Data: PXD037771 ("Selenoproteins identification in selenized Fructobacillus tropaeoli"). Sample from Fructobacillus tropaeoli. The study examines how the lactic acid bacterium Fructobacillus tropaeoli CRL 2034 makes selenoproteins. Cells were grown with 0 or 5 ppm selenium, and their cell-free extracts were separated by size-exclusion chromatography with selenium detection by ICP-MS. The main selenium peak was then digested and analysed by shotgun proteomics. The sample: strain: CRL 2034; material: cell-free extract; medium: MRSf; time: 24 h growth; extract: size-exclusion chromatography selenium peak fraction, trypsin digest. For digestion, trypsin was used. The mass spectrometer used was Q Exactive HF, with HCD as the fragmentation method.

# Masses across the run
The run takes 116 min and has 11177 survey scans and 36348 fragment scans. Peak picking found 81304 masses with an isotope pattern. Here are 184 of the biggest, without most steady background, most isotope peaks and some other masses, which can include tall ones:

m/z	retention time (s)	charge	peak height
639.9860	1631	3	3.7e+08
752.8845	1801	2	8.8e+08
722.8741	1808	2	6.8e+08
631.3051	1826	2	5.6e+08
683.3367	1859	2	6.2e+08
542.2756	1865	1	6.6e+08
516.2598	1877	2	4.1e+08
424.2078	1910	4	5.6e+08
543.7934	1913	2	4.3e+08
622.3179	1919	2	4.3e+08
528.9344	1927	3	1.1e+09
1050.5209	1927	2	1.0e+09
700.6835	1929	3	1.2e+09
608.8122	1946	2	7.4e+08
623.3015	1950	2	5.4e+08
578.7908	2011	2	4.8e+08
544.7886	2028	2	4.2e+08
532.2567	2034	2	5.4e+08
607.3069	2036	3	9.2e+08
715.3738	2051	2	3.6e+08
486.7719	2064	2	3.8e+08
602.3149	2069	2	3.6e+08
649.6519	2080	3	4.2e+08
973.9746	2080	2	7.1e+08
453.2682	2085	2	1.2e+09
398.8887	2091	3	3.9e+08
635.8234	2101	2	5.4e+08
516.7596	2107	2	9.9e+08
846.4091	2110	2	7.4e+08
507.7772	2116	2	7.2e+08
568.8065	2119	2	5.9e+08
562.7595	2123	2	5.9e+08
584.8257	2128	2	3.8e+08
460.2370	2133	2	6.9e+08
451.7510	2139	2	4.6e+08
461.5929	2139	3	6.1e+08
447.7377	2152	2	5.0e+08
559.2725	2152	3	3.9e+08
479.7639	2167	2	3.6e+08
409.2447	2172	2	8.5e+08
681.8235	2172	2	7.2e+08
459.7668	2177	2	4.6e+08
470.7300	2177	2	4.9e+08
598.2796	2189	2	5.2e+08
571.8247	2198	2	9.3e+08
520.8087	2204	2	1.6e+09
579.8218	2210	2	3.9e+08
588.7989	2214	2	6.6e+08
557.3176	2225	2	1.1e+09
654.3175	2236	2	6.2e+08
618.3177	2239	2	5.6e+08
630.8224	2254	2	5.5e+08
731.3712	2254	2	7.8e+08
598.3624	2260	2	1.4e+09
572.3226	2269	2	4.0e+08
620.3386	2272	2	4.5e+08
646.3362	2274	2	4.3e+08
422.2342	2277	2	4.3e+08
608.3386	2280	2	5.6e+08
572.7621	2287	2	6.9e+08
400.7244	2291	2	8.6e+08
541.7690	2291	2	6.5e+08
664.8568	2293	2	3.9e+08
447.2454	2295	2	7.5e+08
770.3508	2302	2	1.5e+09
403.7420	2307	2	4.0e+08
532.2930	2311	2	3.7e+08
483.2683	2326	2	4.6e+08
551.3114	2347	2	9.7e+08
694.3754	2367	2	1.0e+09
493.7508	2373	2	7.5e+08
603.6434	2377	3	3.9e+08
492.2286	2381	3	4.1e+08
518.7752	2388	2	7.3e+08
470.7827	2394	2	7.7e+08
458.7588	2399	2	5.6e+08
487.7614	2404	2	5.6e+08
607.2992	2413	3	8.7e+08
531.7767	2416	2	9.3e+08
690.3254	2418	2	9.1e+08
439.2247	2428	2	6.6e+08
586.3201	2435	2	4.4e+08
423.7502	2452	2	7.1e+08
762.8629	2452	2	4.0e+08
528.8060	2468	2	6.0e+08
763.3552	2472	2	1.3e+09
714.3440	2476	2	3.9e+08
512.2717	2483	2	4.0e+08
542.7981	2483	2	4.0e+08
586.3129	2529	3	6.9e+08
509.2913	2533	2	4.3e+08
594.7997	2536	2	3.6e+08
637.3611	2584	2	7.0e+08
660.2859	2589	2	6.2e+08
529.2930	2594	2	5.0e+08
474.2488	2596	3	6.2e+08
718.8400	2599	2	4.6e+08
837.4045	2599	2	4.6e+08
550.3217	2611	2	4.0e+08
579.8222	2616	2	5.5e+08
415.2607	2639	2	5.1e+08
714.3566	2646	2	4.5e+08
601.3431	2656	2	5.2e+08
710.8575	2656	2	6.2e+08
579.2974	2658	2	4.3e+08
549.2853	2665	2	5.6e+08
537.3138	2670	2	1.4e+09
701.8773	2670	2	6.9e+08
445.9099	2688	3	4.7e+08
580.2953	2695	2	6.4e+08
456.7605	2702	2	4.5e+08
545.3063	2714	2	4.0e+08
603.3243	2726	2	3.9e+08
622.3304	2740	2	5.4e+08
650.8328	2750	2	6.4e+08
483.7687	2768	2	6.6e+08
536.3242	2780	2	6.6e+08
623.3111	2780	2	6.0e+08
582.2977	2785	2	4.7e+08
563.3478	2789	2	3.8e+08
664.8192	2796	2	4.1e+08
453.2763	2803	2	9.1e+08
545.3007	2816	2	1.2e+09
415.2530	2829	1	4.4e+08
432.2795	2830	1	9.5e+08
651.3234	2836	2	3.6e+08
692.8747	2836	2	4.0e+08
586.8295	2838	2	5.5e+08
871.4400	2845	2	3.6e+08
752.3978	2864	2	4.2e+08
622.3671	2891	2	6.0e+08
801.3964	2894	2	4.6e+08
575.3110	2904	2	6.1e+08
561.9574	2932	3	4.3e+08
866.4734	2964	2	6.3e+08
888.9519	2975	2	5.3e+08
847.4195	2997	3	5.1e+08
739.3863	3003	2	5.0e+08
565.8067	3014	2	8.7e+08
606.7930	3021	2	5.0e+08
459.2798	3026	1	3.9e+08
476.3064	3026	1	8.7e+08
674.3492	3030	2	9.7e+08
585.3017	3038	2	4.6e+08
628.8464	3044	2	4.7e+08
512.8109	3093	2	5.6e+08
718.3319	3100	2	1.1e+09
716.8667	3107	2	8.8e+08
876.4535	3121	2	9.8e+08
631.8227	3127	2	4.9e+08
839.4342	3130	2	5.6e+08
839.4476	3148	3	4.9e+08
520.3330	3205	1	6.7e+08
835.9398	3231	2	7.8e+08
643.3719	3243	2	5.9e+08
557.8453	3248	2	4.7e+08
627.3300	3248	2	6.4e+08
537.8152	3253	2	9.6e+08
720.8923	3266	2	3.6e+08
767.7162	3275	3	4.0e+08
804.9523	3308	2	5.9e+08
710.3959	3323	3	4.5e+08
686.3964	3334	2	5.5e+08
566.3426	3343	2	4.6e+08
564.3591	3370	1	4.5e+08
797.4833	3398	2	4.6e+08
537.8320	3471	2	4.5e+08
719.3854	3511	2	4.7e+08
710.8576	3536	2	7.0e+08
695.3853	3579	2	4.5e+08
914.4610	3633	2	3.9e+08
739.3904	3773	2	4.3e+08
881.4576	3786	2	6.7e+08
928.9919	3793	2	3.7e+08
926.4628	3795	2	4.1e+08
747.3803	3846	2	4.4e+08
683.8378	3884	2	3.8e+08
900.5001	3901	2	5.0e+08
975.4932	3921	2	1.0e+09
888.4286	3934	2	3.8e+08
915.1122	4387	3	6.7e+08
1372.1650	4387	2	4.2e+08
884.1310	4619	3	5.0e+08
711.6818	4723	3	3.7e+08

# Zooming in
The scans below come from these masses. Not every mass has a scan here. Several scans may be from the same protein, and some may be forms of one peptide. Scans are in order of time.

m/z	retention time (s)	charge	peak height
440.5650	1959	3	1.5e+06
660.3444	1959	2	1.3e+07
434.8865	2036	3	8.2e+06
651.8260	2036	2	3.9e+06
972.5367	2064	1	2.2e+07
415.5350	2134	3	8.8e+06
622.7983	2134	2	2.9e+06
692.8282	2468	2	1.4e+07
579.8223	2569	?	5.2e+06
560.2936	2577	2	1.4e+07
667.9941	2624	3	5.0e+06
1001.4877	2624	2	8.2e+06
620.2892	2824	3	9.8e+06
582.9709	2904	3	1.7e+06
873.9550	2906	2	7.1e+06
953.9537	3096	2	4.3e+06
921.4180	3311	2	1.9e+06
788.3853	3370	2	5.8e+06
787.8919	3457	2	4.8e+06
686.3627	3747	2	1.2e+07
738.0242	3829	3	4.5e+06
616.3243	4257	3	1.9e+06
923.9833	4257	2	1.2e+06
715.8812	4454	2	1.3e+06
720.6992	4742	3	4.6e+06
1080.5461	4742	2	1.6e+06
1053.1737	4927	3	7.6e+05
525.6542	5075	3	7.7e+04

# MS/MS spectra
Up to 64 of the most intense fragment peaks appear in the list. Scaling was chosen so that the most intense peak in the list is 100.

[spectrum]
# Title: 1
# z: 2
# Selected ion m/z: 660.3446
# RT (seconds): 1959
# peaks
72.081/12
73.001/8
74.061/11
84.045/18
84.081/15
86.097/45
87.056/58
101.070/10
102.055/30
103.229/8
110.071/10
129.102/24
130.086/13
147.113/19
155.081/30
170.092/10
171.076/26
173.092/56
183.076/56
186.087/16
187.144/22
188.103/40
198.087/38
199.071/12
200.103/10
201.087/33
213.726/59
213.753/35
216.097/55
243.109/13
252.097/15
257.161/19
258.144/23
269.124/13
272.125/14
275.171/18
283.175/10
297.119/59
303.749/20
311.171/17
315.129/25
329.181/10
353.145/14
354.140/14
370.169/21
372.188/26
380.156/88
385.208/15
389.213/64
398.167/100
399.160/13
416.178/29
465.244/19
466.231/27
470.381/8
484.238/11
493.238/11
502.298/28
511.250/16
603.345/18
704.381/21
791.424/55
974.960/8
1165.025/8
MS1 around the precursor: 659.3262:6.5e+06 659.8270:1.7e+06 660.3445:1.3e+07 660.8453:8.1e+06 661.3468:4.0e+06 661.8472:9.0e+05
Peaks accounted for: 147.11 = y1 +K | 275.17 = y2 +Q | 389.21 = y3 +N | 502.30 = y4 +L | 603.35 = y5 +T | 791.42 = y7 +ST | 201.09 = b2 +EA | 315.13 = b3 +N | 416.18 = b4 +T | 129.10 = y1-H2O | 130.09 = y1-NH3 | 257.16 = y2-H2O | 258.14 = y2-NH3 | 372.19 = y3-NH3 | 183.08 = b2-H2O | 297.12 = b3-H2O | 398.17 = b4-H2O | 511.25 = b5-H2O | 102.06 = a1 | 173.09 = a2 | 186.09 = int(AN) | 188.10 = int(NT-CO) | 198.09 = int(NT-H2O) | 216.10 = int(NT) | 243.11 = int(NQ) | 311.17 = int(NTI-H2O) | 329.18 = int(NTI) | 74.06 = imm T | 84.05 = imm E-H2O | 84.08 = imm K-NH3 | 86.10 = imm L/I | 87.06 = imm N | 101.07 = imm Q
Suggested sequence: EANTISTTLNQK
Confidence: 0.99
Protein: Septation ring formation regulator EzrA (EzrA) (R53137_KAKDMLNK_00699, A0ABM9MT98)

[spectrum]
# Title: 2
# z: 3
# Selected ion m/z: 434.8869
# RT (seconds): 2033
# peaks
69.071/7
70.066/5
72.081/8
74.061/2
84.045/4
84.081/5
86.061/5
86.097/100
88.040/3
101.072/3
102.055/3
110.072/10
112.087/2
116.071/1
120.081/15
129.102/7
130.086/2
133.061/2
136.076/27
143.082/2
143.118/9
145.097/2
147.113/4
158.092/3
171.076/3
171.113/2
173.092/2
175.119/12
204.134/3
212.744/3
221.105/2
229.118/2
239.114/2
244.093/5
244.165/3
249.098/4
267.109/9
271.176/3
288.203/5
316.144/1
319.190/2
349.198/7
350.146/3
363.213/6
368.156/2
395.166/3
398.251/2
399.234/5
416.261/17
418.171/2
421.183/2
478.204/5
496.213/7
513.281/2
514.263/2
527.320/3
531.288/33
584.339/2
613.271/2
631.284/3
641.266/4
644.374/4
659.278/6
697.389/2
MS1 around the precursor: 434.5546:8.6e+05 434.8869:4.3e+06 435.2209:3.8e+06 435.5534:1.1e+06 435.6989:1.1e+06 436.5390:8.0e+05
Peaks accounted for: 175.12 = y1 +R | 288.20 = y2 +I | 416.26 = y3 +Q | 531.29 = y4 +D | 644.37 = y5 +I | 267.11 = b2 +EH | 368.16 = b3 +T | 496.21 = b5 +AG | 659.28 = b6 +Y | 158.09 = y1-NH3 | 271.18 = y2-NH3 | 398.25 = y3-H2O | 399.23 = y3-NH3 | 513.28 = y4-H2O | 514.26 = y4-NH3 | 249.10 = b2-H2O | 350.15 = b3-H2O | 421.18 = b4-H2O | 478.20 = b5-H2O | 641.27 = b6-H2O | 102.06 = a1 | 239.11 = a2 | 631.28 = a6 | 145.10 = int(TA-CO) | 173.09 = int(TA) | 229.12 = int(ID) | 244.09 = int(DQ) | 74.06 = imm T | 84.05 = imm E-H2O | 86.10 = imm L/I | 88.04 = imm D | 101.07 = imm Q | 110.07 = imm H | 112.09 = imm R-NH3 | 136.08 = imm Y
Suggested sequence: EHTAGYIDQIR
Confidence: 0.99
Protein: Septation ring formation regulator EzrA (EzrA) (R53137_KAKDMLNK_00699, A0ABM9MT98)

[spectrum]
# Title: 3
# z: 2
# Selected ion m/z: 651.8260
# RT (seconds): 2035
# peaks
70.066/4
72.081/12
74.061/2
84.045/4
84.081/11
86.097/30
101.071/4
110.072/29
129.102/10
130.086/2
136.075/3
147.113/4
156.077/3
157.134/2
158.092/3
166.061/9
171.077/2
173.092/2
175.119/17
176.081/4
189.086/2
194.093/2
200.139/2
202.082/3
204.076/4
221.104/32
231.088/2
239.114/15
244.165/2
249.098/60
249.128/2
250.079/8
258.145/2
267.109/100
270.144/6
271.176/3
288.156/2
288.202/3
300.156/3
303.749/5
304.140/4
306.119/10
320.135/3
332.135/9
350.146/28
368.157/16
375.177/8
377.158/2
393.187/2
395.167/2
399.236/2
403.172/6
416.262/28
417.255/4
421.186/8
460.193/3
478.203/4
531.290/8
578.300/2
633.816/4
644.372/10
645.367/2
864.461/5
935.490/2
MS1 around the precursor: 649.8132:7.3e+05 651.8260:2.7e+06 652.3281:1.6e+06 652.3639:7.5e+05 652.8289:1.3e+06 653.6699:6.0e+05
The same neutral mass as scan 2, in a different charge state and at about the same time. Recurring here: that scan's b2, b3, y1, y2, y3, y4 and y5.
Peaks accounted for: 175.12 = y1 +R | 288.20 = y2 +I | 416.26 = y3 +Q | 531.29 = y4 +D | 644.37 = y5 +I | 864.46 = y7 +GY | 935.49 = y8 +A | 267.11 = b2 +EH | 368.16 = b3 +T | 158.09 = y1-NH3 | 271.18 = y2-NH3 | 399.24 = y3-NH3 | 578.30 = y10-H2O++ | 249.10 = b2-H2O | 350.15 = b3-H2O | 421.19 = b4-H2O | 478.20 = b5-H2O | 239.11 = a2 | 173.09 = int(TA) | 74.06 = imm T | 84.05 = imm E-H2O | 86.10 = imm L/I | 101.07 = imm Q | 110.07 = imm H | 136.08 = imm Y
Suggested sequence: EHTAGYIDQIR
Confidence: 0.99
Protein: Septation ring formation regulator EzrA (EzrA) (R53137_KAKDMLNK_00699, A0ABM9MT98)

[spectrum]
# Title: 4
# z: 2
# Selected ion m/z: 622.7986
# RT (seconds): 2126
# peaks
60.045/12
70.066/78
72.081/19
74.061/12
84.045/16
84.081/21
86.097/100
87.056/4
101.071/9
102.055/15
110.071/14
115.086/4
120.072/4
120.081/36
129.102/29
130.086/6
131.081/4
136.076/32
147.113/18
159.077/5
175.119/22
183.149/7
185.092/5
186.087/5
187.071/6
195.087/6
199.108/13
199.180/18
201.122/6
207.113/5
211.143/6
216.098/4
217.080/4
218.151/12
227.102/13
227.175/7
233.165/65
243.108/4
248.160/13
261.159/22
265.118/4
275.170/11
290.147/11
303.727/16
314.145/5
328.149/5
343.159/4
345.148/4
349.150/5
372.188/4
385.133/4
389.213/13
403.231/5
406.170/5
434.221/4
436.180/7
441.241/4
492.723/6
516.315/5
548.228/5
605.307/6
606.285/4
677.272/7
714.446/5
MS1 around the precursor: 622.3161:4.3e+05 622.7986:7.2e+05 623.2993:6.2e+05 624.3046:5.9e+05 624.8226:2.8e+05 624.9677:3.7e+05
Peaks accounted for: 175.12 = y1 +R | 290.15 = y2 +D | 548.23 = y4 +EE | 677.27 = y5 +E | 436.18 = y7++ +GH | 492.72 = y8++ +L | 261.16 = b2 +FI | 233.17 = a2 | 84.05 = imm E-H2O | 86.10 = imm L/I | 102.06 = imm E | 110.07 = imm H | 120.08 = imm F
Suggested sequence: FILGHEEEDR
Confidence: 0.99
Protein: Septation ring formation regulator EzrA (EzrA) (R53137_KAKDMLNK_00699, A0ABM9MT98)

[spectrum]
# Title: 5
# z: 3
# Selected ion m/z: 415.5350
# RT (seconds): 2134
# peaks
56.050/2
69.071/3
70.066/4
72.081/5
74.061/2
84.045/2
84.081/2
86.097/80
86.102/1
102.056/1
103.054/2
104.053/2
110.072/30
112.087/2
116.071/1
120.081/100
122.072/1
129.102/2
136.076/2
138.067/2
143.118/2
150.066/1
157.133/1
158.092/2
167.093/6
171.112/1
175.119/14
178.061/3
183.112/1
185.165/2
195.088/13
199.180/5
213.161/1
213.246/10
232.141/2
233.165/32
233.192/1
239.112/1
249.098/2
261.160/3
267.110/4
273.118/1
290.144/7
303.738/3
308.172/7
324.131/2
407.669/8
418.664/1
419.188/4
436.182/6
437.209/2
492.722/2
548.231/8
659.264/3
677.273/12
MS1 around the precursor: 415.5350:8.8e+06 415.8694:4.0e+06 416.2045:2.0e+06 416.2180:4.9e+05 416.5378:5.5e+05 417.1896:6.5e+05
The same neutral mass as scan 4, at another charge and at about the same time. Shared peaks include that scan's b2, y1, y2, y4, y5, y7++ and y8++.
Peaks accounted for: 175.12 = y1 +R | 290.14 = y2 +D | 419.19 = y3 +E | 548.23 = y4 +E | 677.27 = y5 +E | 407.67 = y6++ +H | 436.18 = y7++ +G | 492.72 = y8++ +L | 261.16 = b2 +FI | 158.09 = y1-NH3 | 273.12 = y2-NH3 | 659.26 = y5-H2O | 233.17 = a2 | 143.12 = int(LG-CO) | 167.09 = int(GH-CO) | 171.11 = int(LG) | 195.09 = int(GH) | 239.11 = int(HE-CO) | 249.10 = int(HE-H2O) | 267.11 = int(HE) | 308.17 = int(LGH) | 324.13 = int(GHE) | 84.05 = imm E-H2O | 86.10 = imm L/I | 102.06 = imm E | 110.07 = imm H | 112.09 = imm R-NH3 | 120.08 = imm F
Suggested sequence: FILGHEEEDR
Confidence: 0.99
Protein: Septation ring formation regulator EzrA (EzrA) (R53137_KAKDMLNK_00699, A0ABM9MT98)

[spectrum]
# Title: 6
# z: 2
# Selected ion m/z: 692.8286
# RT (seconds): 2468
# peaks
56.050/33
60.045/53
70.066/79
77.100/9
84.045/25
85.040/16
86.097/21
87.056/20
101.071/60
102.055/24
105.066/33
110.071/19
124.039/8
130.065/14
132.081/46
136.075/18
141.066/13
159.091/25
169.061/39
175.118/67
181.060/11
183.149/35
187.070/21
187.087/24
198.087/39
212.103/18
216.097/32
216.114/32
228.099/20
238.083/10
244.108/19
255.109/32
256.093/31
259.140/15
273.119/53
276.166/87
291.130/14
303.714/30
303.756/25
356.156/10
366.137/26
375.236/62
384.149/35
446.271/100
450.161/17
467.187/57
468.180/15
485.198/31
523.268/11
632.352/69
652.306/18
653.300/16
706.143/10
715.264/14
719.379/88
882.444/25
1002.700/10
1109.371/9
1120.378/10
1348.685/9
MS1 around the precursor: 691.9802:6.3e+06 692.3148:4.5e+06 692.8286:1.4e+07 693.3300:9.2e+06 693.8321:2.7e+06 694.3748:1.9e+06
Peaks accounted for: 175.12 = y1 +R | 276.17 = y2 +T | 375.24 = y3 +V | 446.27 = y4 +A | 632.35 = y5 +W | 719.38 = y6 +S | 882.44 = y7 +Y | 187.07 = b2 +EG | 259.14 = y2-NH3 | 169.06 = b2-H2O | 256.09 = b3-H2O | 384.15 = b4-H2O | 485.20 = b5-H2O | 102.06 = a1 | 198.09 = int(SQ-H2O) | 216.10 = int(SQ) | 255.11 = int(GSQ-H2O) | 273.12 = int(GSQ) | 60.05 = imm S | 84.05 = imm E-H2O | 101.07 = imm Q | 136.08 = imm Y | 159.09 = imm W
Suggested sequence: EGSQTYSWAVTR
Confidence: 0.99
Protein: Septation ring formation regulator EzrA (EzrA) (R53137_KAKDMLNK_00699, A0ABM9MT98)

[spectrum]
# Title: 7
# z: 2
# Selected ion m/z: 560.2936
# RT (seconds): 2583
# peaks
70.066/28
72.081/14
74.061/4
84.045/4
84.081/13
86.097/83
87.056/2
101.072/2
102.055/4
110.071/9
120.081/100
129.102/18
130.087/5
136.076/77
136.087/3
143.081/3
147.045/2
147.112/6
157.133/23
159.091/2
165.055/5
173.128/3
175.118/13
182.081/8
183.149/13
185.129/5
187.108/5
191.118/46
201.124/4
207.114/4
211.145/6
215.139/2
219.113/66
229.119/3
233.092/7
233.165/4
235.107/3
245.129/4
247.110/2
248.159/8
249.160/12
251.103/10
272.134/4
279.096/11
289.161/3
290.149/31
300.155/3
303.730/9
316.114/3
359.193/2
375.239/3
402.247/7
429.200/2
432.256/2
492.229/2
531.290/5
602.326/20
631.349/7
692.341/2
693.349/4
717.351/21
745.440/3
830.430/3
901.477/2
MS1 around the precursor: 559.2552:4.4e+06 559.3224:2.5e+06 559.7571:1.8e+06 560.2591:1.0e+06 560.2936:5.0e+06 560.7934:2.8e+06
Peaks accounted for: 175.12 = y1 +R | 289.16 = y2 +N | 402.25 = y3 +I | 531.29 = y4 +E | 602.33 = y5 +A | 717.35 = y6 +D | 830.43 = y7 +I | 901.48 = y8 +A | 219.11 = b2 +FA | 290.15 = b3 +A | 272.13 = b3-H2O | 191.12 = a2 | 143.08 = int(AA) | 157.13 = int(AI-CO) | 185.13 = int(AI) | 201.12 = int(ID-CO) | 229.12 = int(ID) | 300.16 = int(AID) | 316.11 = int(DAE) | 429.20 = int(IDAE) | 84.05 = imm E-H2O | 86.10 = imm L/I | 87.06 = imm N | 102.06 = imm E | 120.08 = imm F
Suggested sequence: FAAIDAEINR
Confidence: 0.99
Protein: Septation ring formation regulator EzrA (EzrA) (R53137_KAKDMLNK_00699, A0ABM9MT98)

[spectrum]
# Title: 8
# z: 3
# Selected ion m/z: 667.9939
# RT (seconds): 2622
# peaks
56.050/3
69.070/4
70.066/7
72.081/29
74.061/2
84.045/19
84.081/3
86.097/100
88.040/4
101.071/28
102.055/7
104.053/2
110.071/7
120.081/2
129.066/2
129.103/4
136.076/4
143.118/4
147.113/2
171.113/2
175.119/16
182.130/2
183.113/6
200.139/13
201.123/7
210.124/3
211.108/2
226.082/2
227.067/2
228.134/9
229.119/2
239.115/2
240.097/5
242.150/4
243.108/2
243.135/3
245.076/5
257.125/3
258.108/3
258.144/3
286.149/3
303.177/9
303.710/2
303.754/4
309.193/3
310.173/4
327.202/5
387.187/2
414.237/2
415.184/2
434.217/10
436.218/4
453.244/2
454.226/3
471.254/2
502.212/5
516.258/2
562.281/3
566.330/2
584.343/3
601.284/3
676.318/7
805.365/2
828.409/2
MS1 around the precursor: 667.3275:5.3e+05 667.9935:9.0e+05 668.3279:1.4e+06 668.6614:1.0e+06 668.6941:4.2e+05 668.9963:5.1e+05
Peaks accounted for: 175.12 = y1 +R | 303.18 = y2 +Q | 434.22 = y3 +M | 562.28 = y4 +Q | 676.32 = y5 +N | 805.37 = y6 +E | 228.13 = b2 +QV | 327.20 = b3 +V | 414.24 = b4 +S | 471.25 = b5 +G | 584.34 = b6 +L | 828.41 = b8 +ED | 286.15 = y2-NH3 | 210.12 = b2-H2O | 211.11 = b2-NH3 | 309.19 = b3-H2O | 310.17 = b3-NH3 | 453.24 = b5-H2O | 454.23 = b5-NH3 | 566.33 = b6-H2O | 101.07 = a1 | 200.14 = a2 | 143.12 = int(GL-CO) | 171.11 = int(GL) | 201.12 = int(DI-CO) | 227.07 = int(ED-H2O) | 229.12 = int(DI) | 240.10 = int(QE-H2O) | 242.15 = int(IQ) | 243.11 = int(NQ) | 243.14 = int(LE) | 245.08 = int(ED) | 257.13 = int(QQ) | 258.11 = int(QE) | 258.14 = int(SGL) | 387.19 = int(SGLE) | 415.18 = int(GLED) | 72.08 = imm V | 84.05 = imm E-H2O | 86.10 = imm L/I | 88.04 = imm D | 102.06 = imm E | 104.05 = imm M
Suggested sequence: QVVSGLEDIQQENQMQR
Confidence: 0.99
Protein: Septation ring formation regulator EzrA (EzrA) (R53137_KAKDMLNK_00699, A0ABM9MT98)

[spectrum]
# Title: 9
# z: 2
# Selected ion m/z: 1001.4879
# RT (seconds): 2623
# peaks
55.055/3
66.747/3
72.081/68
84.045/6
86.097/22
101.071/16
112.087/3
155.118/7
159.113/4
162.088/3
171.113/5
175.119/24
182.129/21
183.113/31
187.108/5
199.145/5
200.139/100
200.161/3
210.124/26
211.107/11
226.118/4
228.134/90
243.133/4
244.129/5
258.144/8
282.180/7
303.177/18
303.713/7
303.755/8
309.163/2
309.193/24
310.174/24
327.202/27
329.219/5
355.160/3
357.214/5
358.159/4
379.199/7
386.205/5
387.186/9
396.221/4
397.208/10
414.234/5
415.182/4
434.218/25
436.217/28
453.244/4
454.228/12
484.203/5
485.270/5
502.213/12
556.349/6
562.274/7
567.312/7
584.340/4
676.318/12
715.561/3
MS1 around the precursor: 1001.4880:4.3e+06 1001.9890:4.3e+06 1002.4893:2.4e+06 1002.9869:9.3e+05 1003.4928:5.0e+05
The same neutral mass as scan 8, at another charge and at about the same time. Shared peaks include scan 8's b3, b4, b6, y1, y2, y3, y4 and y5.
Peaks accounted for: 175.12 = y1 +R | 303.18 = y2 +Q | 434.22 = y3 +M | 562.27 = y4 +Q | 676.32 = y5 +N | 228.13 = b2 +QV | 327.20 = b3 +V | 414.23 = b4 +S | 584.34 = b6 +GL | 210.12 = b2-H2O | 211.11 = b2-NH3 | 309.19 = b3-H2O | 310.17 = b3-NH3 | 396.22 = b4-H2O | 397.21 = b4-NH3 | 453.24 = b5-H2O | 454.23 = b5-NH3 | 567.31 = b6-NH3 | 101.07 = a1 | 200.14 = a2 | 556.35 = a6 | 159.11 = int(VS-CO) | 171.11 = int(GL) | 187.11 = int(VS) | 199.15 = int(VV) | 226.12 = int(VSG-H2O) | 243.13 = int(LE) | 244.13 = int(VSG) | 258.14 = int(SGL) | 357.21 = int(VSGL) | 358.16 = int(LED) | 387.19 = int(SGLE) | 415.18 = int(GLED) | 72.08 = imm V | 84.05 = imm E-H2O | 86.10 = imm L/I | 112.09 = imm R-NH3
Suggested sequence: QVVSGLEDIQQENQMQR
Confidence: 0.99
Protein: Septation ring formation regulator EzrA (EzrA) (R53137_KAKDMLNK_00699, A0ABM9MT98)

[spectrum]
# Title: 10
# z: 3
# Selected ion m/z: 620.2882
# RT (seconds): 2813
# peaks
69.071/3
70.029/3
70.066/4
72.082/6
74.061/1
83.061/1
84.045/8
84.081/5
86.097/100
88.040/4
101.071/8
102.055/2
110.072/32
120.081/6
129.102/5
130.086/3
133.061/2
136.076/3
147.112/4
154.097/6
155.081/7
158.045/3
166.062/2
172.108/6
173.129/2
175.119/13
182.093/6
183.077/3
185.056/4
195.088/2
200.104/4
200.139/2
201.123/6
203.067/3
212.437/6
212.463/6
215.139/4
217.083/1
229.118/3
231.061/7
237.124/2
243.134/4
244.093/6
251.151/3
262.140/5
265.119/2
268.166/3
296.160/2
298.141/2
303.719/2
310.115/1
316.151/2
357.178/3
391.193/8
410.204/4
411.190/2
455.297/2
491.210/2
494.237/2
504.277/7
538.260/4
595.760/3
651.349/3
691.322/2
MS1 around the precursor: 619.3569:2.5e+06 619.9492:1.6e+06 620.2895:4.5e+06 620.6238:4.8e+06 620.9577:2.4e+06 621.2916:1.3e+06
Peaks accounted for: 175.12 = y1 +R | 391.19 = y3 +TD | 504.28 = y4 +I | 595.76 = y10++ | 200.10 = b2 +QA | 182.09 = b2-H2O | 183.08 = b2-NH3 | 296.16 = b3-NH3 | 410.20 = b4-H2O | 411.19 = b4-NH3 | 538.26 = b5-H2O | 651.35 = b6-H2O | 101.07 = a1 | 172.11 = a2 | 195.09 = int(HG) | 201.12 = int(ID-CO) | 203.07 = int(DD-CO) | 215.14 = int(IT) | 217.08 = int(TD) | 229.12 = int(ID) | 231.06 = int(DD) | 244.09 = int(DQ) | 251.15 = int(LH) | 310.12 = int(HGD) | 357.18 = int(IDQ) | 494.24 = int(DQLH) | 74.06 = imm T | 84.05 = imm Q-NH3 | 86.10 = imm L/I | 88.04 = imm D | 110.07 = imm H | 120.08 = imm F
Suggested sequence: QAIDQLHGDFDDITDR
Confidence: 0.90
Protein: Septation ring formation regulator EzrA (EzrA) (R53137_KAKDMLNK_00699, A0ABM9MT98)

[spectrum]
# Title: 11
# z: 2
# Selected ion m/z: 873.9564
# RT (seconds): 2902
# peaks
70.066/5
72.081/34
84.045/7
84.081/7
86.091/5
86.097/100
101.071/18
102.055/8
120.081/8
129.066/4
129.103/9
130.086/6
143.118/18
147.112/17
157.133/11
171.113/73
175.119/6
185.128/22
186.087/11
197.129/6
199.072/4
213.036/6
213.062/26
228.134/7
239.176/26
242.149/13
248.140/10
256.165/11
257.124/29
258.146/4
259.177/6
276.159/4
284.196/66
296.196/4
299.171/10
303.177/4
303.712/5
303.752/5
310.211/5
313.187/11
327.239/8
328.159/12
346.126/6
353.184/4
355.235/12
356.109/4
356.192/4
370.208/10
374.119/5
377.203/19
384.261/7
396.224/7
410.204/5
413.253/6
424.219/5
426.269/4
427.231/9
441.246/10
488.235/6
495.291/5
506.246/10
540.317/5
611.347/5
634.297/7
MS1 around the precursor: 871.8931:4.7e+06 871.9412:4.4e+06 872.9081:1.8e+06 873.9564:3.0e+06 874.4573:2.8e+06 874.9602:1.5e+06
Peaks accounted for: 147.11 = y1 +K | 276.16 = y2 +E | 377.20 = y3 +T | 506.25 = y4 +E | 634.30 = y5 +Q | 171.11 = b2 +VA | 284.20 = b3 +L | 355.24 = b4 +A | 540.32 = b6 +GQ | 611.35 = b7 +A | 129.10 = y1-H2O | 130.09 = y1-NH3 | 258.15 = y2-H2O | 488.24 = y4-H2O | 143.12 = a2 | 327.24 = a4 | 129.07 = int(AG) | 157.13 = int(AL-CO) | 185.13 = int(AL) | 186.09 = int(GQ) | 242.15 = int(LQ) | 256.17 = int(ALA) | 257.12 = int(AGQ) | 313.19 = int(QAL) | 328.16 = int(AGQA) | 356.19 = int(LQN) | 370.21 = int(LAGQ) | 427.23 = int(ALQN) | 441.25 = int(QALQ) | 72.08 = imm V | 84.05 = imm E-H2O | 84.08 = imm K-NH3 | 86.10 = imm L/I | 101.07 = imm Q | 102.06 = imm E | 120.08 = imm F
Suggested sequence: VALAGQALQNFQETEK
Confidence: 0.99
Protein: Septation ring formation regulator EzrA (EzrA) (R53137_KAKDMLNK_00699, A0ABM9MT98)

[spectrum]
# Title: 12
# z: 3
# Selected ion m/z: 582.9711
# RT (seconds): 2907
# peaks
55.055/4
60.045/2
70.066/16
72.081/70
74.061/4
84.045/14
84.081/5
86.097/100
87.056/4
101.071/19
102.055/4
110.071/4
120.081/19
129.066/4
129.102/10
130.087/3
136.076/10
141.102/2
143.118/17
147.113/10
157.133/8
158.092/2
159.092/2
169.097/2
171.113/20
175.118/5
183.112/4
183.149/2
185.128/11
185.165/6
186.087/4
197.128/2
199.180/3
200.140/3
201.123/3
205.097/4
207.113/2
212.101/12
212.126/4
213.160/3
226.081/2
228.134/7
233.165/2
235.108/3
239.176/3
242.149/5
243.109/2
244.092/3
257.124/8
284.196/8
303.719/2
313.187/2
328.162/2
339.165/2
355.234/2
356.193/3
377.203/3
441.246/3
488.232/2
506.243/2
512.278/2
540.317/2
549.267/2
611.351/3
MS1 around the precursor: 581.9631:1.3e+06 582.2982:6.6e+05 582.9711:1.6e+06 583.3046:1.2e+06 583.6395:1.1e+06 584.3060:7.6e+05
The same neutral mass as scan 11, in a different charge state and at about the same time. Shared peaks include scan 11's b2, b3, b4, b6, b7, y1, y3 and y4.
Peaks accounted for: 147.11 = y1 +K | 74.06 = y1++ | 377.20 = y3 +TE | 506.24 = y4 +E | 171.11 = b2 +VA | 284.20 = b3 +L | 355.23 = b4 +A | 540.32 = b6 +GQ | 611.35 = b7 +A | 129.10 = y1-H2O | 130.09 = y1-NH3 | 488.23 = y4-H2O | 143.12 = a2 | 129.07 = int(AG) | 157.13 = int(AL-CO) | 158.09 = int(GQ-CO) | 185.13 = int(AL) | 186.09 = int(GQ) | 242.15 = int(LQ) | 243.11 = int(QN) | 257.12 = int(AGQ) | 313.19 = int(QAL) | 328.16 = int(AGQA) | 356.19 = int(LQN) | 441.25 = int(QALQ) | 72.08 = imm V | 84.05 = imm E-H2O | 84.08 = imm K-NH3 | 86.10 = imm L/I | 87.06 = imm N | 101.07 = imm Q | 102.06 = imm E | 120.08 = imm F
Suggested sequence: VALAGQALQNFQETEK
Confidence: 0.99
Protein: Septation ring formation regulator EzrA (EzrA) (R53137_KAKDMLNK_00699, A0ABM9MT98)

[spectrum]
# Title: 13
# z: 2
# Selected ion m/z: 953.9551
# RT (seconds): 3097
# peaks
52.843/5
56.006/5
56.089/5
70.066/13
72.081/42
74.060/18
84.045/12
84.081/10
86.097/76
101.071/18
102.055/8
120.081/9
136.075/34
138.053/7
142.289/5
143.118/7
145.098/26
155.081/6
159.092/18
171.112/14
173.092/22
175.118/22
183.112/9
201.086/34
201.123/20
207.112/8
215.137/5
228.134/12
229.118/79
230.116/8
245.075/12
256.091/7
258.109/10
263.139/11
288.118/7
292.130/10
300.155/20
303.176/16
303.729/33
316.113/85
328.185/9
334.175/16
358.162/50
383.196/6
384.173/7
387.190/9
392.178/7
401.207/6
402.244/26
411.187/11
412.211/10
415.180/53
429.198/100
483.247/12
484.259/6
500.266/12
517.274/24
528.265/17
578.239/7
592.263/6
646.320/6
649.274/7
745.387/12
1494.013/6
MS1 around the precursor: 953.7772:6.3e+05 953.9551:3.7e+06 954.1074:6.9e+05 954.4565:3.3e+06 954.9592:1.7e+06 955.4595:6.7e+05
Peaks accounted for: 175.12 = y1 +R | 303.18 = y2 +Q | 402.24 = y3 +V | 517.27 = y4 +D | 745.39 = y6 +LD | 229.12 = b2 +LD | 358.16 = b3 +E | 429.20 = b4 +A | 528.27 = b5 +V | 411.19 = b4-H2O | 201.12 = a2 | 143.12 = int(AV-CO) | 171.11 = int(AV) | 173.09 = int(EA-CO) | 201.09 = int(EA) | 228.13 = int(VQ) | 245.08 = int(DE) | 258.11 = int(AGE) | 263.14 = int(VY) | 292.13 = int(YAG) | 300.16 = int(EAV) | 316.11 = int(DEA) | 328.19 = int(VDL) | 334.18 = int(AVY) | 415.18 = int(DEAV) | 72.08 = imm V | 84.05 = imm E-H2O | 86.10 = imm L/I | 101.07 = imm Q | 102.06 = imm E | 136.08 = imm Y
Suggested sequence: LDEAVYAGEVDLDDVQR
Confidence: 0.99
Protein: Septation ring formation regulator EzrA (EzrA) (R53137_KAKDMLNK_00699, A0ABM9MT98)

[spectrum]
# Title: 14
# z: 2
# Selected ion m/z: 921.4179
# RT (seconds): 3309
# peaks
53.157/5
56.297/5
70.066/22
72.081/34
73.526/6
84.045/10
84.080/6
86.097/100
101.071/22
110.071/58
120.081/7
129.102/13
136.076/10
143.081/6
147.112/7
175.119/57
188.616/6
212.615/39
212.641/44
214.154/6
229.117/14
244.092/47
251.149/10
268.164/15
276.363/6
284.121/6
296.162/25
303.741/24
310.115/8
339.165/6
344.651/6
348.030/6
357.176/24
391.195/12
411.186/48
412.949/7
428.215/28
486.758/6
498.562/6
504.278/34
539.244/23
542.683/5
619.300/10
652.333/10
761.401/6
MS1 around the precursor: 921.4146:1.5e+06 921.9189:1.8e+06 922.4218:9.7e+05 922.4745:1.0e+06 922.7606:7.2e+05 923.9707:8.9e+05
Relative to scan 10, the neutral mass is about 17.02 Da lighter. Shared peaks include that scan's y1, y3 and y4.
Peaks accounted for: 175.12 = y1 +R | 391.20 = y3 +TD | 504.28 = y4 +I | 619.30 = y5 +D | 296.16 = b3 +[Gln->pyro-Glu]-QAI | 411.19 = b4 +D | 539.24 = b5 +Q | 652.33 = b6 +L | 84.05 = a1 | 268.16 = a3 | 229.12 = int(ID) | 244.09 = int(DQ) | 251.15 = int(LH) | 310.12 = int(HGD) | 357.18 = int(IDQ) | 428.22 = int(AIDQ) | 86.10 = imm L/I | 101.07 = imm Q | 110.07 = imm H | 120.08 = imm F
Suggested sequence: [Gln->pyro-Glu]-QAIDQLHGDFDDITDR
Confidence: 0.99
Protein: Septation ring formation regulator EzrA (EzrA) (R53137_KAKDMLNK_00699, A0ABM9MT98)

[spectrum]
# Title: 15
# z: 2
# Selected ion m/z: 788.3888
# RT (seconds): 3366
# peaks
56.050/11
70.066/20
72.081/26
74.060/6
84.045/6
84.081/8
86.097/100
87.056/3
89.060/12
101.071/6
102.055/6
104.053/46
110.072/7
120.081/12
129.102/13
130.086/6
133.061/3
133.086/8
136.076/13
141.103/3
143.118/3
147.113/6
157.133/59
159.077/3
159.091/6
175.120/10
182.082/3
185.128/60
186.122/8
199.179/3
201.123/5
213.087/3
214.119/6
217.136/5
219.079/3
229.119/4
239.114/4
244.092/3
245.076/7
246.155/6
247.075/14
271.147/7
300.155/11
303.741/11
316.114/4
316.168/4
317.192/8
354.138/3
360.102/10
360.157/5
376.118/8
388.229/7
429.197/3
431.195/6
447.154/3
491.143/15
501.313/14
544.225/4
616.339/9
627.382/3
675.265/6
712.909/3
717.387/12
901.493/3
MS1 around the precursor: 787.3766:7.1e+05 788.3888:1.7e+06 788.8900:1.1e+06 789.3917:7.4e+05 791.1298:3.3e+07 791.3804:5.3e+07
Peaks accounted for: 175.12 = y1 +R | 246.16 = y2 +A | 317.19 = y3 +A | 388.23 = y4 +A | 501.31 = y5 +L | 616.34 = y6 +D | 717.39 = y7 +T | 185.13 = b2 +AL | 316.17 = b3 +M | 431.20 = b4 +D | 675.27 = b6 +ED | 157.13 = a2 | 201.12 = int(DI-CO) | 214.12 = int(AAA) | 219.08 = int(MD-CO) | 229.12 = int(DI) | 245.08 = int(DE) | 247.08 = int(MD) | 300.16 = int(DIA) | 360.10 = int(DED) | 360.16 = int(LMD) | 376.12 = int(MDE) | 429.20 = int(EDIA) | 491.14 = int(MDED) | 74.06 = imm T | 84.05 = imm E-H2O | 86.10 = imm L/I | 102.06 = imm E | 104.05 = imm M
Suggested sequence: ALMDEDIATDLAAAR
Confidence: 0.99
Protein: Septation ring formation regulator EzrA (EzrA) (R53137_KAKDMLNK_00699, A0ABM9MT98)

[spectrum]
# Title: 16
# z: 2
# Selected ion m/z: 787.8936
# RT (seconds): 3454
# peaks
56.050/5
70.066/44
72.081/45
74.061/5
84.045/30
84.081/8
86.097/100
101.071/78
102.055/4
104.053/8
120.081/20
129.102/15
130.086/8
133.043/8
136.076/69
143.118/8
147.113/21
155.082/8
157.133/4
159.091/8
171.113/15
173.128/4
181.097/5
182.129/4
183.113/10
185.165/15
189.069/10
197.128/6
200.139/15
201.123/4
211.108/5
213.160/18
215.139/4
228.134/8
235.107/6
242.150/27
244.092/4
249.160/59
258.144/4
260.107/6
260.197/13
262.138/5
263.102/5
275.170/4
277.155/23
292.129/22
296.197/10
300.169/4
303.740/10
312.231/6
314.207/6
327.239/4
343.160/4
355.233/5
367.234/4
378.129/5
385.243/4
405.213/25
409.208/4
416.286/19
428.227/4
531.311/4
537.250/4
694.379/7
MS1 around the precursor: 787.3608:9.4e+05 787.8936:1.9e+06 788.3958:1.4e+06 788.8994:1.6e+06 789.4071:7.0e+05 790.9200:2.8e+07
Peaks accounted for: 147.11 = y1 +K | 260.20 = y2 +I | 416.29 = y4 +GV | 531.31 = y5 +D | 694.38 = y6 +Y | 277.16 = b2 +LY | 405.21 = b3 +Q | 129.10 = y1-H2O | 130.09 = y1-NH3 | 249.16 = a2 | 185.17 = int(VI-CO) | 200.14 = int(QV-CO) | 213.16 = int(VI) | 228.13 = int(QV) | 235.11 = int(DF-CO) | 263.10 = int(DF) | 292.13 = int(YQ) | 343.16 = int(QVD) | 378.13 = int(DFD) | 72.08 = imm V | 84.05 = imm Q-NH3 | 84.08 = imm K-NH3 | 86.10 = imm L/I | 101.07 = imm Q | 120.08 = imm F | 136.08 = imm Y
Suggested sequence: LYQVDFDYDGVIK
Confidence: 0.80
Protein: Septation ring formation regulator EzrA (EzrA) (R53137_KAKDMLNK_00699, A0ABM9MT98), if the peptide is right

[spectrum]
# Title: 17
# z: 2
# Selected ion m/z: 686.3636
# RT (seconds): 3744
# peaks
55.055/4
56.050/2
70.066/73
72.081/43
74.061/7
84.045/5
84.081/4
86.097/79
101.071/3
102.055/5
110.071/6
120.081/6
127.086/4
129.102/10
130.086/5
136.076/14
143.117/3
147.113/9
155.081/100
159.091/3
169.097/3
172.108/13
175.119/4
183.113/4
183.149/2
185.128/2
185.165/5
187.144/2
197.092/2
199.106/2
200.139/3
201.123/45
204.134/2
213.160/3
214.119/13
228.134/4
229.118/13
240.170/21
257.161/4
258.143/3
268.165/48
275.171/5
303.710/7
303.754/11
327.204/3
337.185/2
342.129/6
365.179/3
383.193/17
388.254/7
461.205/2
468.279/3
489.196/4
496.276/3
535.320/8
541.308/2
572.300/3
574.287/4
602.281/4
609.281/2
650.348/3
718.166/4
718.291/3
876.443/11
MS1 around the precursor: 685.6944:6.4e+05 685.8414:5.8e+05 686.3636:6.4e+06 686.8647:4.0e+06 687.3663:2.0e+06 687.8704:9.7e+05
Peaks accounted for: 147.11 = y1 +K | 275.17 = y2 +Q | 388.25 = y3 +L | 535.32 = y4 +F | 650.35 = y5 +D | 876.44 = y7 +PE | 572.30 = y10++ +PGL | 229.12 = b2 +DL | 383.19 = b4 +PG | 496.28 = b5 +L | 129.10 = y1-H2O | 130.09 = y1-NH3 | 257.16 = y2-H2O | 258.14 = y2-NH3 | 365.18 = b4-H2O | 201.12 = a2 | 468.28 = a5 | 127.09 = int(PG-CO) | 155.08 = int(PG) | 268.17 = int(LPG) | 342.13 = int(PED) | 489.20 = int(PEDF) | 602.28 = int(PEDFL) | 609.28 = int(PGLPED) | 70.07 = imm P | 84.05 = imm E-H2O | 84.08 = imm K-NH3 | 86.10 = imm L/I | 101.07 = imm Q | 102.06 = imm E | 120.08 = imm F
Suggested sequence: DLPGLPEDFLQK
Confidence: 0.99
Protein: Septation ring formation regulator EzrA (EzrA) (R53137_KAKDMLNK_00699, A0ABM9MT98)

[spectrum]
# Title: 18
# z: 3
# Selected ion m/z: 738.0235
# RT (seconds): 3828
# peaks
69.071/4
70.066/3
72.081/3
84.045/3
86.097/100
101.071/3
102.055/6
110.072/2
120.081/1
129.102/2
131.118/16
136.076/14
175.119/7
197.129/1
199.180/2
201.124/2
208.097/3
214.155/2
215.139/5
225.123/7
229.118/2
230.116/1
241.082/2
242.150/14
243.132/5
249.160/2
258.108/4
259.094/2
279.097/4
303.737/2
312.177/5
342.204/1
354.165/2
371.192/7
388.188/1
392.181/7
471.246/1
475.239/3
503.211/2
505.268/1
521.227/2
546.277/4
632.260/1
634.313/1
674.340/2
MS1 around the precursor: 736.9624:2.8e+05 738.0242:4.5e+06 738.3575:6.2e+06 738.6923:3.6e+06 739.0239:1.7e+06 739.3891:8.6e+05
Peaks accounted for: 175.12 = y1 +R | 312.18 = y2 +H | 475.24 = y3 +Y | 546.28 = y4 +A | 674.34 = y5 +Q | 242.15 = b2 +IQ | 371.19 = b3 +E | 225.12 = b2-NH3 | 354.17 = b3-NH3 | 214.16 = a2 | 201.12 = int(DL-CO) | 215.14 = int(EL-CO) | 229.12 = int(DL) | 241.08 = int(EE-H2O) | 243.13 = int(EL) | 258.11 = int(QE) | 259.09 = int(EE) | 279.10 = int(YD) | 342.20 = int(DLL) | 392.18 = int(LYD) | 471.25 = int(DLLE) | 505.27 = int(LYDL) | 521.23 = int(ELYD) | 84.05 = imm E-H2O | 86.10 = imm L/I | 101.07 = imm Q | 102.06 = imm E | 110.07 = imm H | 136.08 = imm Y
Suggested sequence: IQELYDLLEEEYQAYHR
Confidence: 0.90
Protein: Septation ring formation regulator EzrA (EzrA) (R53137_KAKDMLNK_00699, A0ABM9MT98)

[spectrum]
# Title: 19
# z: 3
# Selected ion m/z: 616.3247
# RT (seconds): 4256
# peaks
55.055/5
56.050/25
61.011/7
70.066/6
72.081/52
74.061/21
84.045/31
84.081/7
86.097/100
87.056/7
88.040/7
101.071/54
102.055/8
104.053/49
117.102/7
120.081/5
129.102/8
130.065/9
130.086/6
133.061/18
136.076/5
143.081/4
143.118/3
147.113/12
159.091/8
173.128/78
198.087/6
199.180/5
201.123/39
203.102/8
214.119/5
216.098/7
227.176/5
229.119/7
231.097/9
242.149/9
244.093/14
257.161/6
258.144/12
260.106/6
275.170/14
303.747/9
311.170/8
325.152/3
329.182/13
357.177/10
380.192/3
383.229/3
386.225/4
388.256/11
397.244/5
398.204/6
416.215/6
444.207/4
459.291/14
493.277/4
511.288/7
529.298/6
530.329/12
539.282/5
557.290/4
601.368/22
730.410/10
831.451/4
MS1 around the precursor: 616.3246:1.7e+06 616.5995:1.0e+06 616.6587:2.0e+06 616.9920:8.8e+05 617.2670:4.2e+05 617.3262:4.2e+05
Peaks accounted for: 147.11 = y1 +K | 74.06 = y1++ | 275.17 = y2 +Q | 388.26 = y3 +L | 459.29 = y4 +A | 530.33 = y5 +A | 601.37 = y6 +A | 730.41 = y7 +E | 831.45 = y8 +T | 201.12 = b2 +SL | 329.18 = b3 +Q | 416.22 = b4 +S | 529.30 = b5 +L | 129.10 = y1-H2O | 130.09 = y1-NH3 | 257.16 = y2-H2O | 258.14 = y2-NH3 | 311.17 = b3-H2O | 398.20 = b4-H2O | 511.29 = b5-H2O | 173.13 = a2 | 143.08 = int(AA) | 198.09 = int(QS-H2O) | 199.18 = int(LL-CO) | 203.10 = int(TE-CO) | 214.12 = int(AAA) | 216.10 = int(QS) | 227.18 = int(LL) | 229.12 = int(LD) | 231.10 = int(TE) | 242.15 = int(LQ) | 244.09 = int(DQ) | 260.11 = int(QM) | 357.18 = int(LDQ) | 84.05 = imm E-H2O | 84.08 = imm K-NH3 | 86.10 = imm L/I | 88.04 = imm D | 101.07 = imm Q | 102.06 = imm E | 104.05 = imm M
Suggested sequence: SLQSLLDQMTEAAALQK
Confidence: 0.99
Protein: Septation ring formation regulator EzrA (EzrA) (R53137_KAKDMLNK_00699, A0ABM9MT98)

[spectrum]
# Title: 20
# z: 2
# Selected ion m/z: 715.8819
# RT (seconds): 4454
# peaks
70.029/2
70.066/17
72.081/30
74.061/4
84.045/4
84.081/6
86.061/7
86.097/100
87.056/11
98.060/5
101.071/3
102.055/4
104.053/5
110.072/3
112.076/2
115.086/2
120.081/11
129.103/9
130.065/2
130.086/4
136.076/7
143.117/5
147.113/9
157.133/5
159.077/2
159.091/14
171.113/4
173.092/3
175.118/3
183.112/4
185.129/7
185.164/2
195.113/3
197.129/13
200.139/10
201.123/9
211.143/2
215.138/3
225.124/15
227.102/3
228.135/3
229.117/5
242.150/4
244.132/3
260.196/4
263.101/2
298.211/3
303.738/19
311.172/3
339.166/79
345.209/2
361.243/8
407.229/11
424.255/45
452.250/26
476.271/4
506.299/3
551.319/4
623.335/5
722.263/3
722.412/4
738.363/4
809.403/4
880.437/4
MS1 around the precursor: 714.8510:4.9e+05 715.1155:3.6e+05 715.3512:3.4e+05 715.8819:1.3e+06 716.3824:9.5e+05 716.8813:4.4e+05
Peaks accounted for: 147.11 = y1 +K | 260.20 = y2 +L | 361.24 = y3 +T | 476.27 = y4 +D | 623.34 = y5 +F | 738.36 = y6 +D | 809.40 = y7 +A | 880.44 = y8 +A | 225.12 = b2 +[Gln->pyro-Glu]-QL | 339.17 = b3 +N | 452.25 = b4 +I | 551.32 = b5 +V | 129.10 = y1-H2O | 130.09 = y1-NH3 | 84.05 = a1 | 197.13 = a2 | 311.17 = a3 | 424.26 = a4 | 143.12 = int(VA-CO) | 171.11 = int(VA) | 200.14 = int(LN-CO) | 215.14 = int(TL) | 228.14 = int(LN) | 242.15 = int(VAA) | 263.10 = int(DF) | 72.08 = imm V | 74.06 = imm T | 84.08 = imm K-NH3 | 86.10 = imm L/I | 87.06 = imm N | 101.07 = imm Q | 120.08 = imm F
Suggested sequence: [Gln->pyro-Glu]-QLNIVAADFDTLK
Confidence: 0.99
Protein: Septation ring formation regulator EzrA (EzrA) (R53137_KAKDMLNK_00699, A0ABM9MT98)

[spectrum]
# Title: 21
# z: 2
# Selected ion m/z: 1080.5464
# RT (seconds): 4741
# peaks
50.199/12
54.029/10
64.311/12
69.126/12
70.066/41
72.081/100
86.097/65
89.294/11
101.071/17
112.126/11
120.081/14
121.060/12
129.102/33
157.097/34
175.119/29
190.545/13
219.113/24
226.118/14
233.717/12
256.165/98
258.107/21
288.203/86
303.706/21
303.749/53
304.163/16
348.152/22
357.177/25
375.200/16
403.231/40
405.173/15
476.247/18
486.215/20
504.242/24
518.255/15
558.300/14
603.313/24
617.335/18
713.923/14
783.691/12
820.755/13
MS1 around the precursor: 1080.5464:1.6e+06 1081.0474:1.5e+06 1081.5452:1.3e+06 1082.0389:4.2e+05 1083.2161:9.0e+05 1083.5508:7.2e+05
Peaks accounted for: 175.12 = y1 +R | 288.20 = y2 +L | 518.26 = y4 +DD | 157.10 = b2 +GV | 256.17 = b3 +V | 403.23 = b4 +F | 603.31 = b6 +AE | 129.10 = a2 | 219.11 = int(FA) | 258.11 = int(AEG) | 348.15 = int(FAE) | 357.18 = int(LNE) | 405.17 = int(FAEG) | 72.08 = imm V | 86.10 = imm L/I | 120.08 = imm F
Suggested sequence: GVVFAEGVVEEALNEVDDLR
Confidence: 0.90
Protein: Septation ring formation regulator EzrA (EzrA) (R53137_KAKDMLNK_00699, A0ABM9MT98)

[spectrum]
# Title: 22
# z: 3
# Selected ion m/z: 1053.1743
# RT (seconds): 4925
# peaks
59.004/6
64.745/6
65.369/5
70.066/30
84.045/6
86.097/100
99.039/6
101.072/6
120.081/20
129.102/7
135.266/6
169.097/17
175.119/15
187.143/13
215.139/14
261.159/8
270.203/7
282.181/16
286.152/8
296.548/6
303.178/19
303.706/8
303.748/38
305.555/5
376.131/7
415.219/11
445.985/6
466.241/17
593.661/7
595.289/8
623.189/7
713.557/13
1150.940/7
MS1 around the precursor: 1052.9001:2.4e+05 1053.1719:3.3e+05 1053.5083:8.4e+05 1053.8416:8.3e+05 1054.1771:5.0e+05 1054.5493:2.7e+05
Peaks accounted for: 175.12 = y1 +R | 303.18 = y2 +Q | 466.24 = y3 +Y | 595.29 = y4 +E | 215.14 = b2 +LT | 286.15 = y2-NH3 | 187.14 = a2 | 169.10 = int(AP) | 261.16 = int(FL) | 282.18 = int(PAL) | 70.07 = imm P | 84.05 = imm E-H2O | 86.10 = imm L/I | 101.07 = imm Q | 120.08 = imm F
Suggested sequence: LTATDNPYGPSAPALLAFLFDEEEEYQR
Confidence: 0.60
Protein: Septation ring formation regulator EzrA (EzrA) (R53137_KAKDMLNK_00699, A0ABM9MT98), if the peptide is right

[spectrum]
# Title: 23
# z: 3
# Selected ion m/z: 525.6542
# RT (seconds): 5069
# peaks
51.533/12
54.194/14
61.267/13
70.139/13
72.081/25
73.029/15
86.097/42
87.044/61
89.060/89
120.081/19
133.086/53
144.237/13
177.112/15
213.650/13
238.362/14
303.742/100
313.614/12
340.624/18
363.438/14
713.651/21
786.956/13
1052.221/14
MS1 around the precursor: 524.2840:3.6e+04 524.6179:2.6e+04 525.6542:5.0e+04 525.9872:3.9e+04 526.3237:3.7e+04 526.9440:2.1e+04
Peaks accounted for: nothing assigned
Suggested sequence: none found

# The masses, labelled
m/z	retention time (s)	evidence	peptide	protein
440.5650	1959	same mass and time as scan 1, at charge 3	EANTISTTLNQK	Septation ring formation regulator EzrA (EzrA) (A0ABM9MT98)
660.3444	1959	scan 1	EANTISTTLNQK	Septation ring formation regulator EzrA (EzrA) (A0ABM9MT98)
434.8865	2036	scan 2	EHTAGYIDQIR	Septation ring formation regulator EzrA (EzrA) (A0ABM9MT98)
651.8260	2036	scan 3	EHTAGYIDQIR	Septation ring formation regulator EzrA (EzrA) (A0ABM9MT98)
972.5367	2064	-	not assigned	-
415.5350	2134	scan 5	FILGHEEEDR	Septation ring formation regulator EzrA (EzrA) (A0ABM9MT98)
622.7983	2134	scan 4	FILGHEEEDR	Septation ring formation regulator EzrA (EzrA) (A0ABM9MT98)
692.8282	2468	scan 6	EGSQTYSWAVTR	Septation ring formation regulator EzrA (EzrA) (A0ABM9MT98)
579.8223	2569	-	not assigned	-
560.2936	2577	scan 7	FAAIDAEINR	Septation ring formation regulator EzrA (EzrA) (A0ABM9MT98)
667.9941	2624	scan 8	QVVSGLEDIQQENQMQR	Septation ring formation regulator EzrA (EzrA) (A0ABM9MT98)
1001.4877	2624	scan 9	QVVSGLEDIQQENQMQR	Septation ring formation regulator EzrA (EzrA) (A0ABM9MT98)
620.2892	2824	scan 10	QAIDQLHGDFDDITDR	Septation ring formation regulator EzrA (EzrA) (A0ABM9MT98)
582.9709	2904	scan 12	VALAGQALQNFQETEK	Septation ring formation regulator EzrA (EzrA) (A0ABM9MT98)
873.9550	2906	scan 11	VALAGQALQNFQETEK	Septation ring formation regulator EzrA (EzrA) (A0ABM9MT98)
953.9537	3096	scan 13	LDEAVYAGEVDLDDVQR	Septation ring formation regulator EzrA (EzrA) (A0ABM9MT98)
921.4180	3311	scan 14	[Gln->pyro-Glu]-QAIDQLHGDFDDITDR	Septation ring formation regulator EzrA (EzrA) (A0ABM9MT98)
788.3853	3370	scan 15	ALMDEDIATDLAAAR	Septation ring formation regulator EzrA (EzrA) (A0ABM9MT98)
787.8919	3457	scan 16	LYQVDFDYDGVIK (uncertain)	Septation ring formation regulator EzrA (EzrA) (A0ABM9MT98), if the peptide is right
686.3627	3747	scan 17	DLPGLPEDFLQK	Septation ring formation regulator EzrA (EzrA) (A0ABM9MT98)
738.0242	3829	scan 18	IQELYDLLEEEYQAYHR	Septation ring formation regulator EzrA (EzrA) (A0ABM9MT98)
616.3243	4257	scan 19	SLQSLLDQMTEAAALQK	Septation ring formation regulator EzrA (EzrA) (A0ABM9MT98)
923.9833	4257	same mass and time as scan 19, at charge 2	SLQSLLDQMTEAAALQK	Septation ring formation regulator EzrA (EzrA) (A0ABM9MT98)
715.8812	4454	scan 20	[Gln->pyro-Glu]-QLNIVAADFDTLK	Septation ring formation regulator EzrA (EzrA) (A0ABM9MT98)
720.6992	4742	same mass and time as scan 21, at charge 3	GVVFAEGVVEEALNEVDDLR	Septation ring formation regulator EzrA (EzrA) (A0ABM9MT98)
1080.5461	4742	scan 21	GVVFAEGVVEEALNEVDDLR	Septation ring formation regulator EzrA (EzrA) (A0ABM9MT98)
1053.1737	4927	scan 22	LTATDNPYGPSAPALLAFLFDEEEEYQR (uncertain)	Septation ring formation regulator EzrA (EzrA) (A0ABM9MT98), if the peptide is right
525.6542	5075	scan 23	not assigned	-

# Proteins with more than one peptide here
- Scans 1, 2, 3, 4, 5, 6, 7, 8, 9, 10, 11, 12, 13, 14, 15, 17, 18, 19, 20 and 21: 15 peptides of Septation ring formation regulator EzrA (EzrA) (R53137_KAKDMLNK_00699, A0ABM9MT98). These scans cover residues 40-54, 56-71, 81-90, 106-155, 246-265, 279-307, 340-349, 373-384, 418-428, 438-449 and 460-489 of its 567 residues. Scans 16 and 22 may belong here too.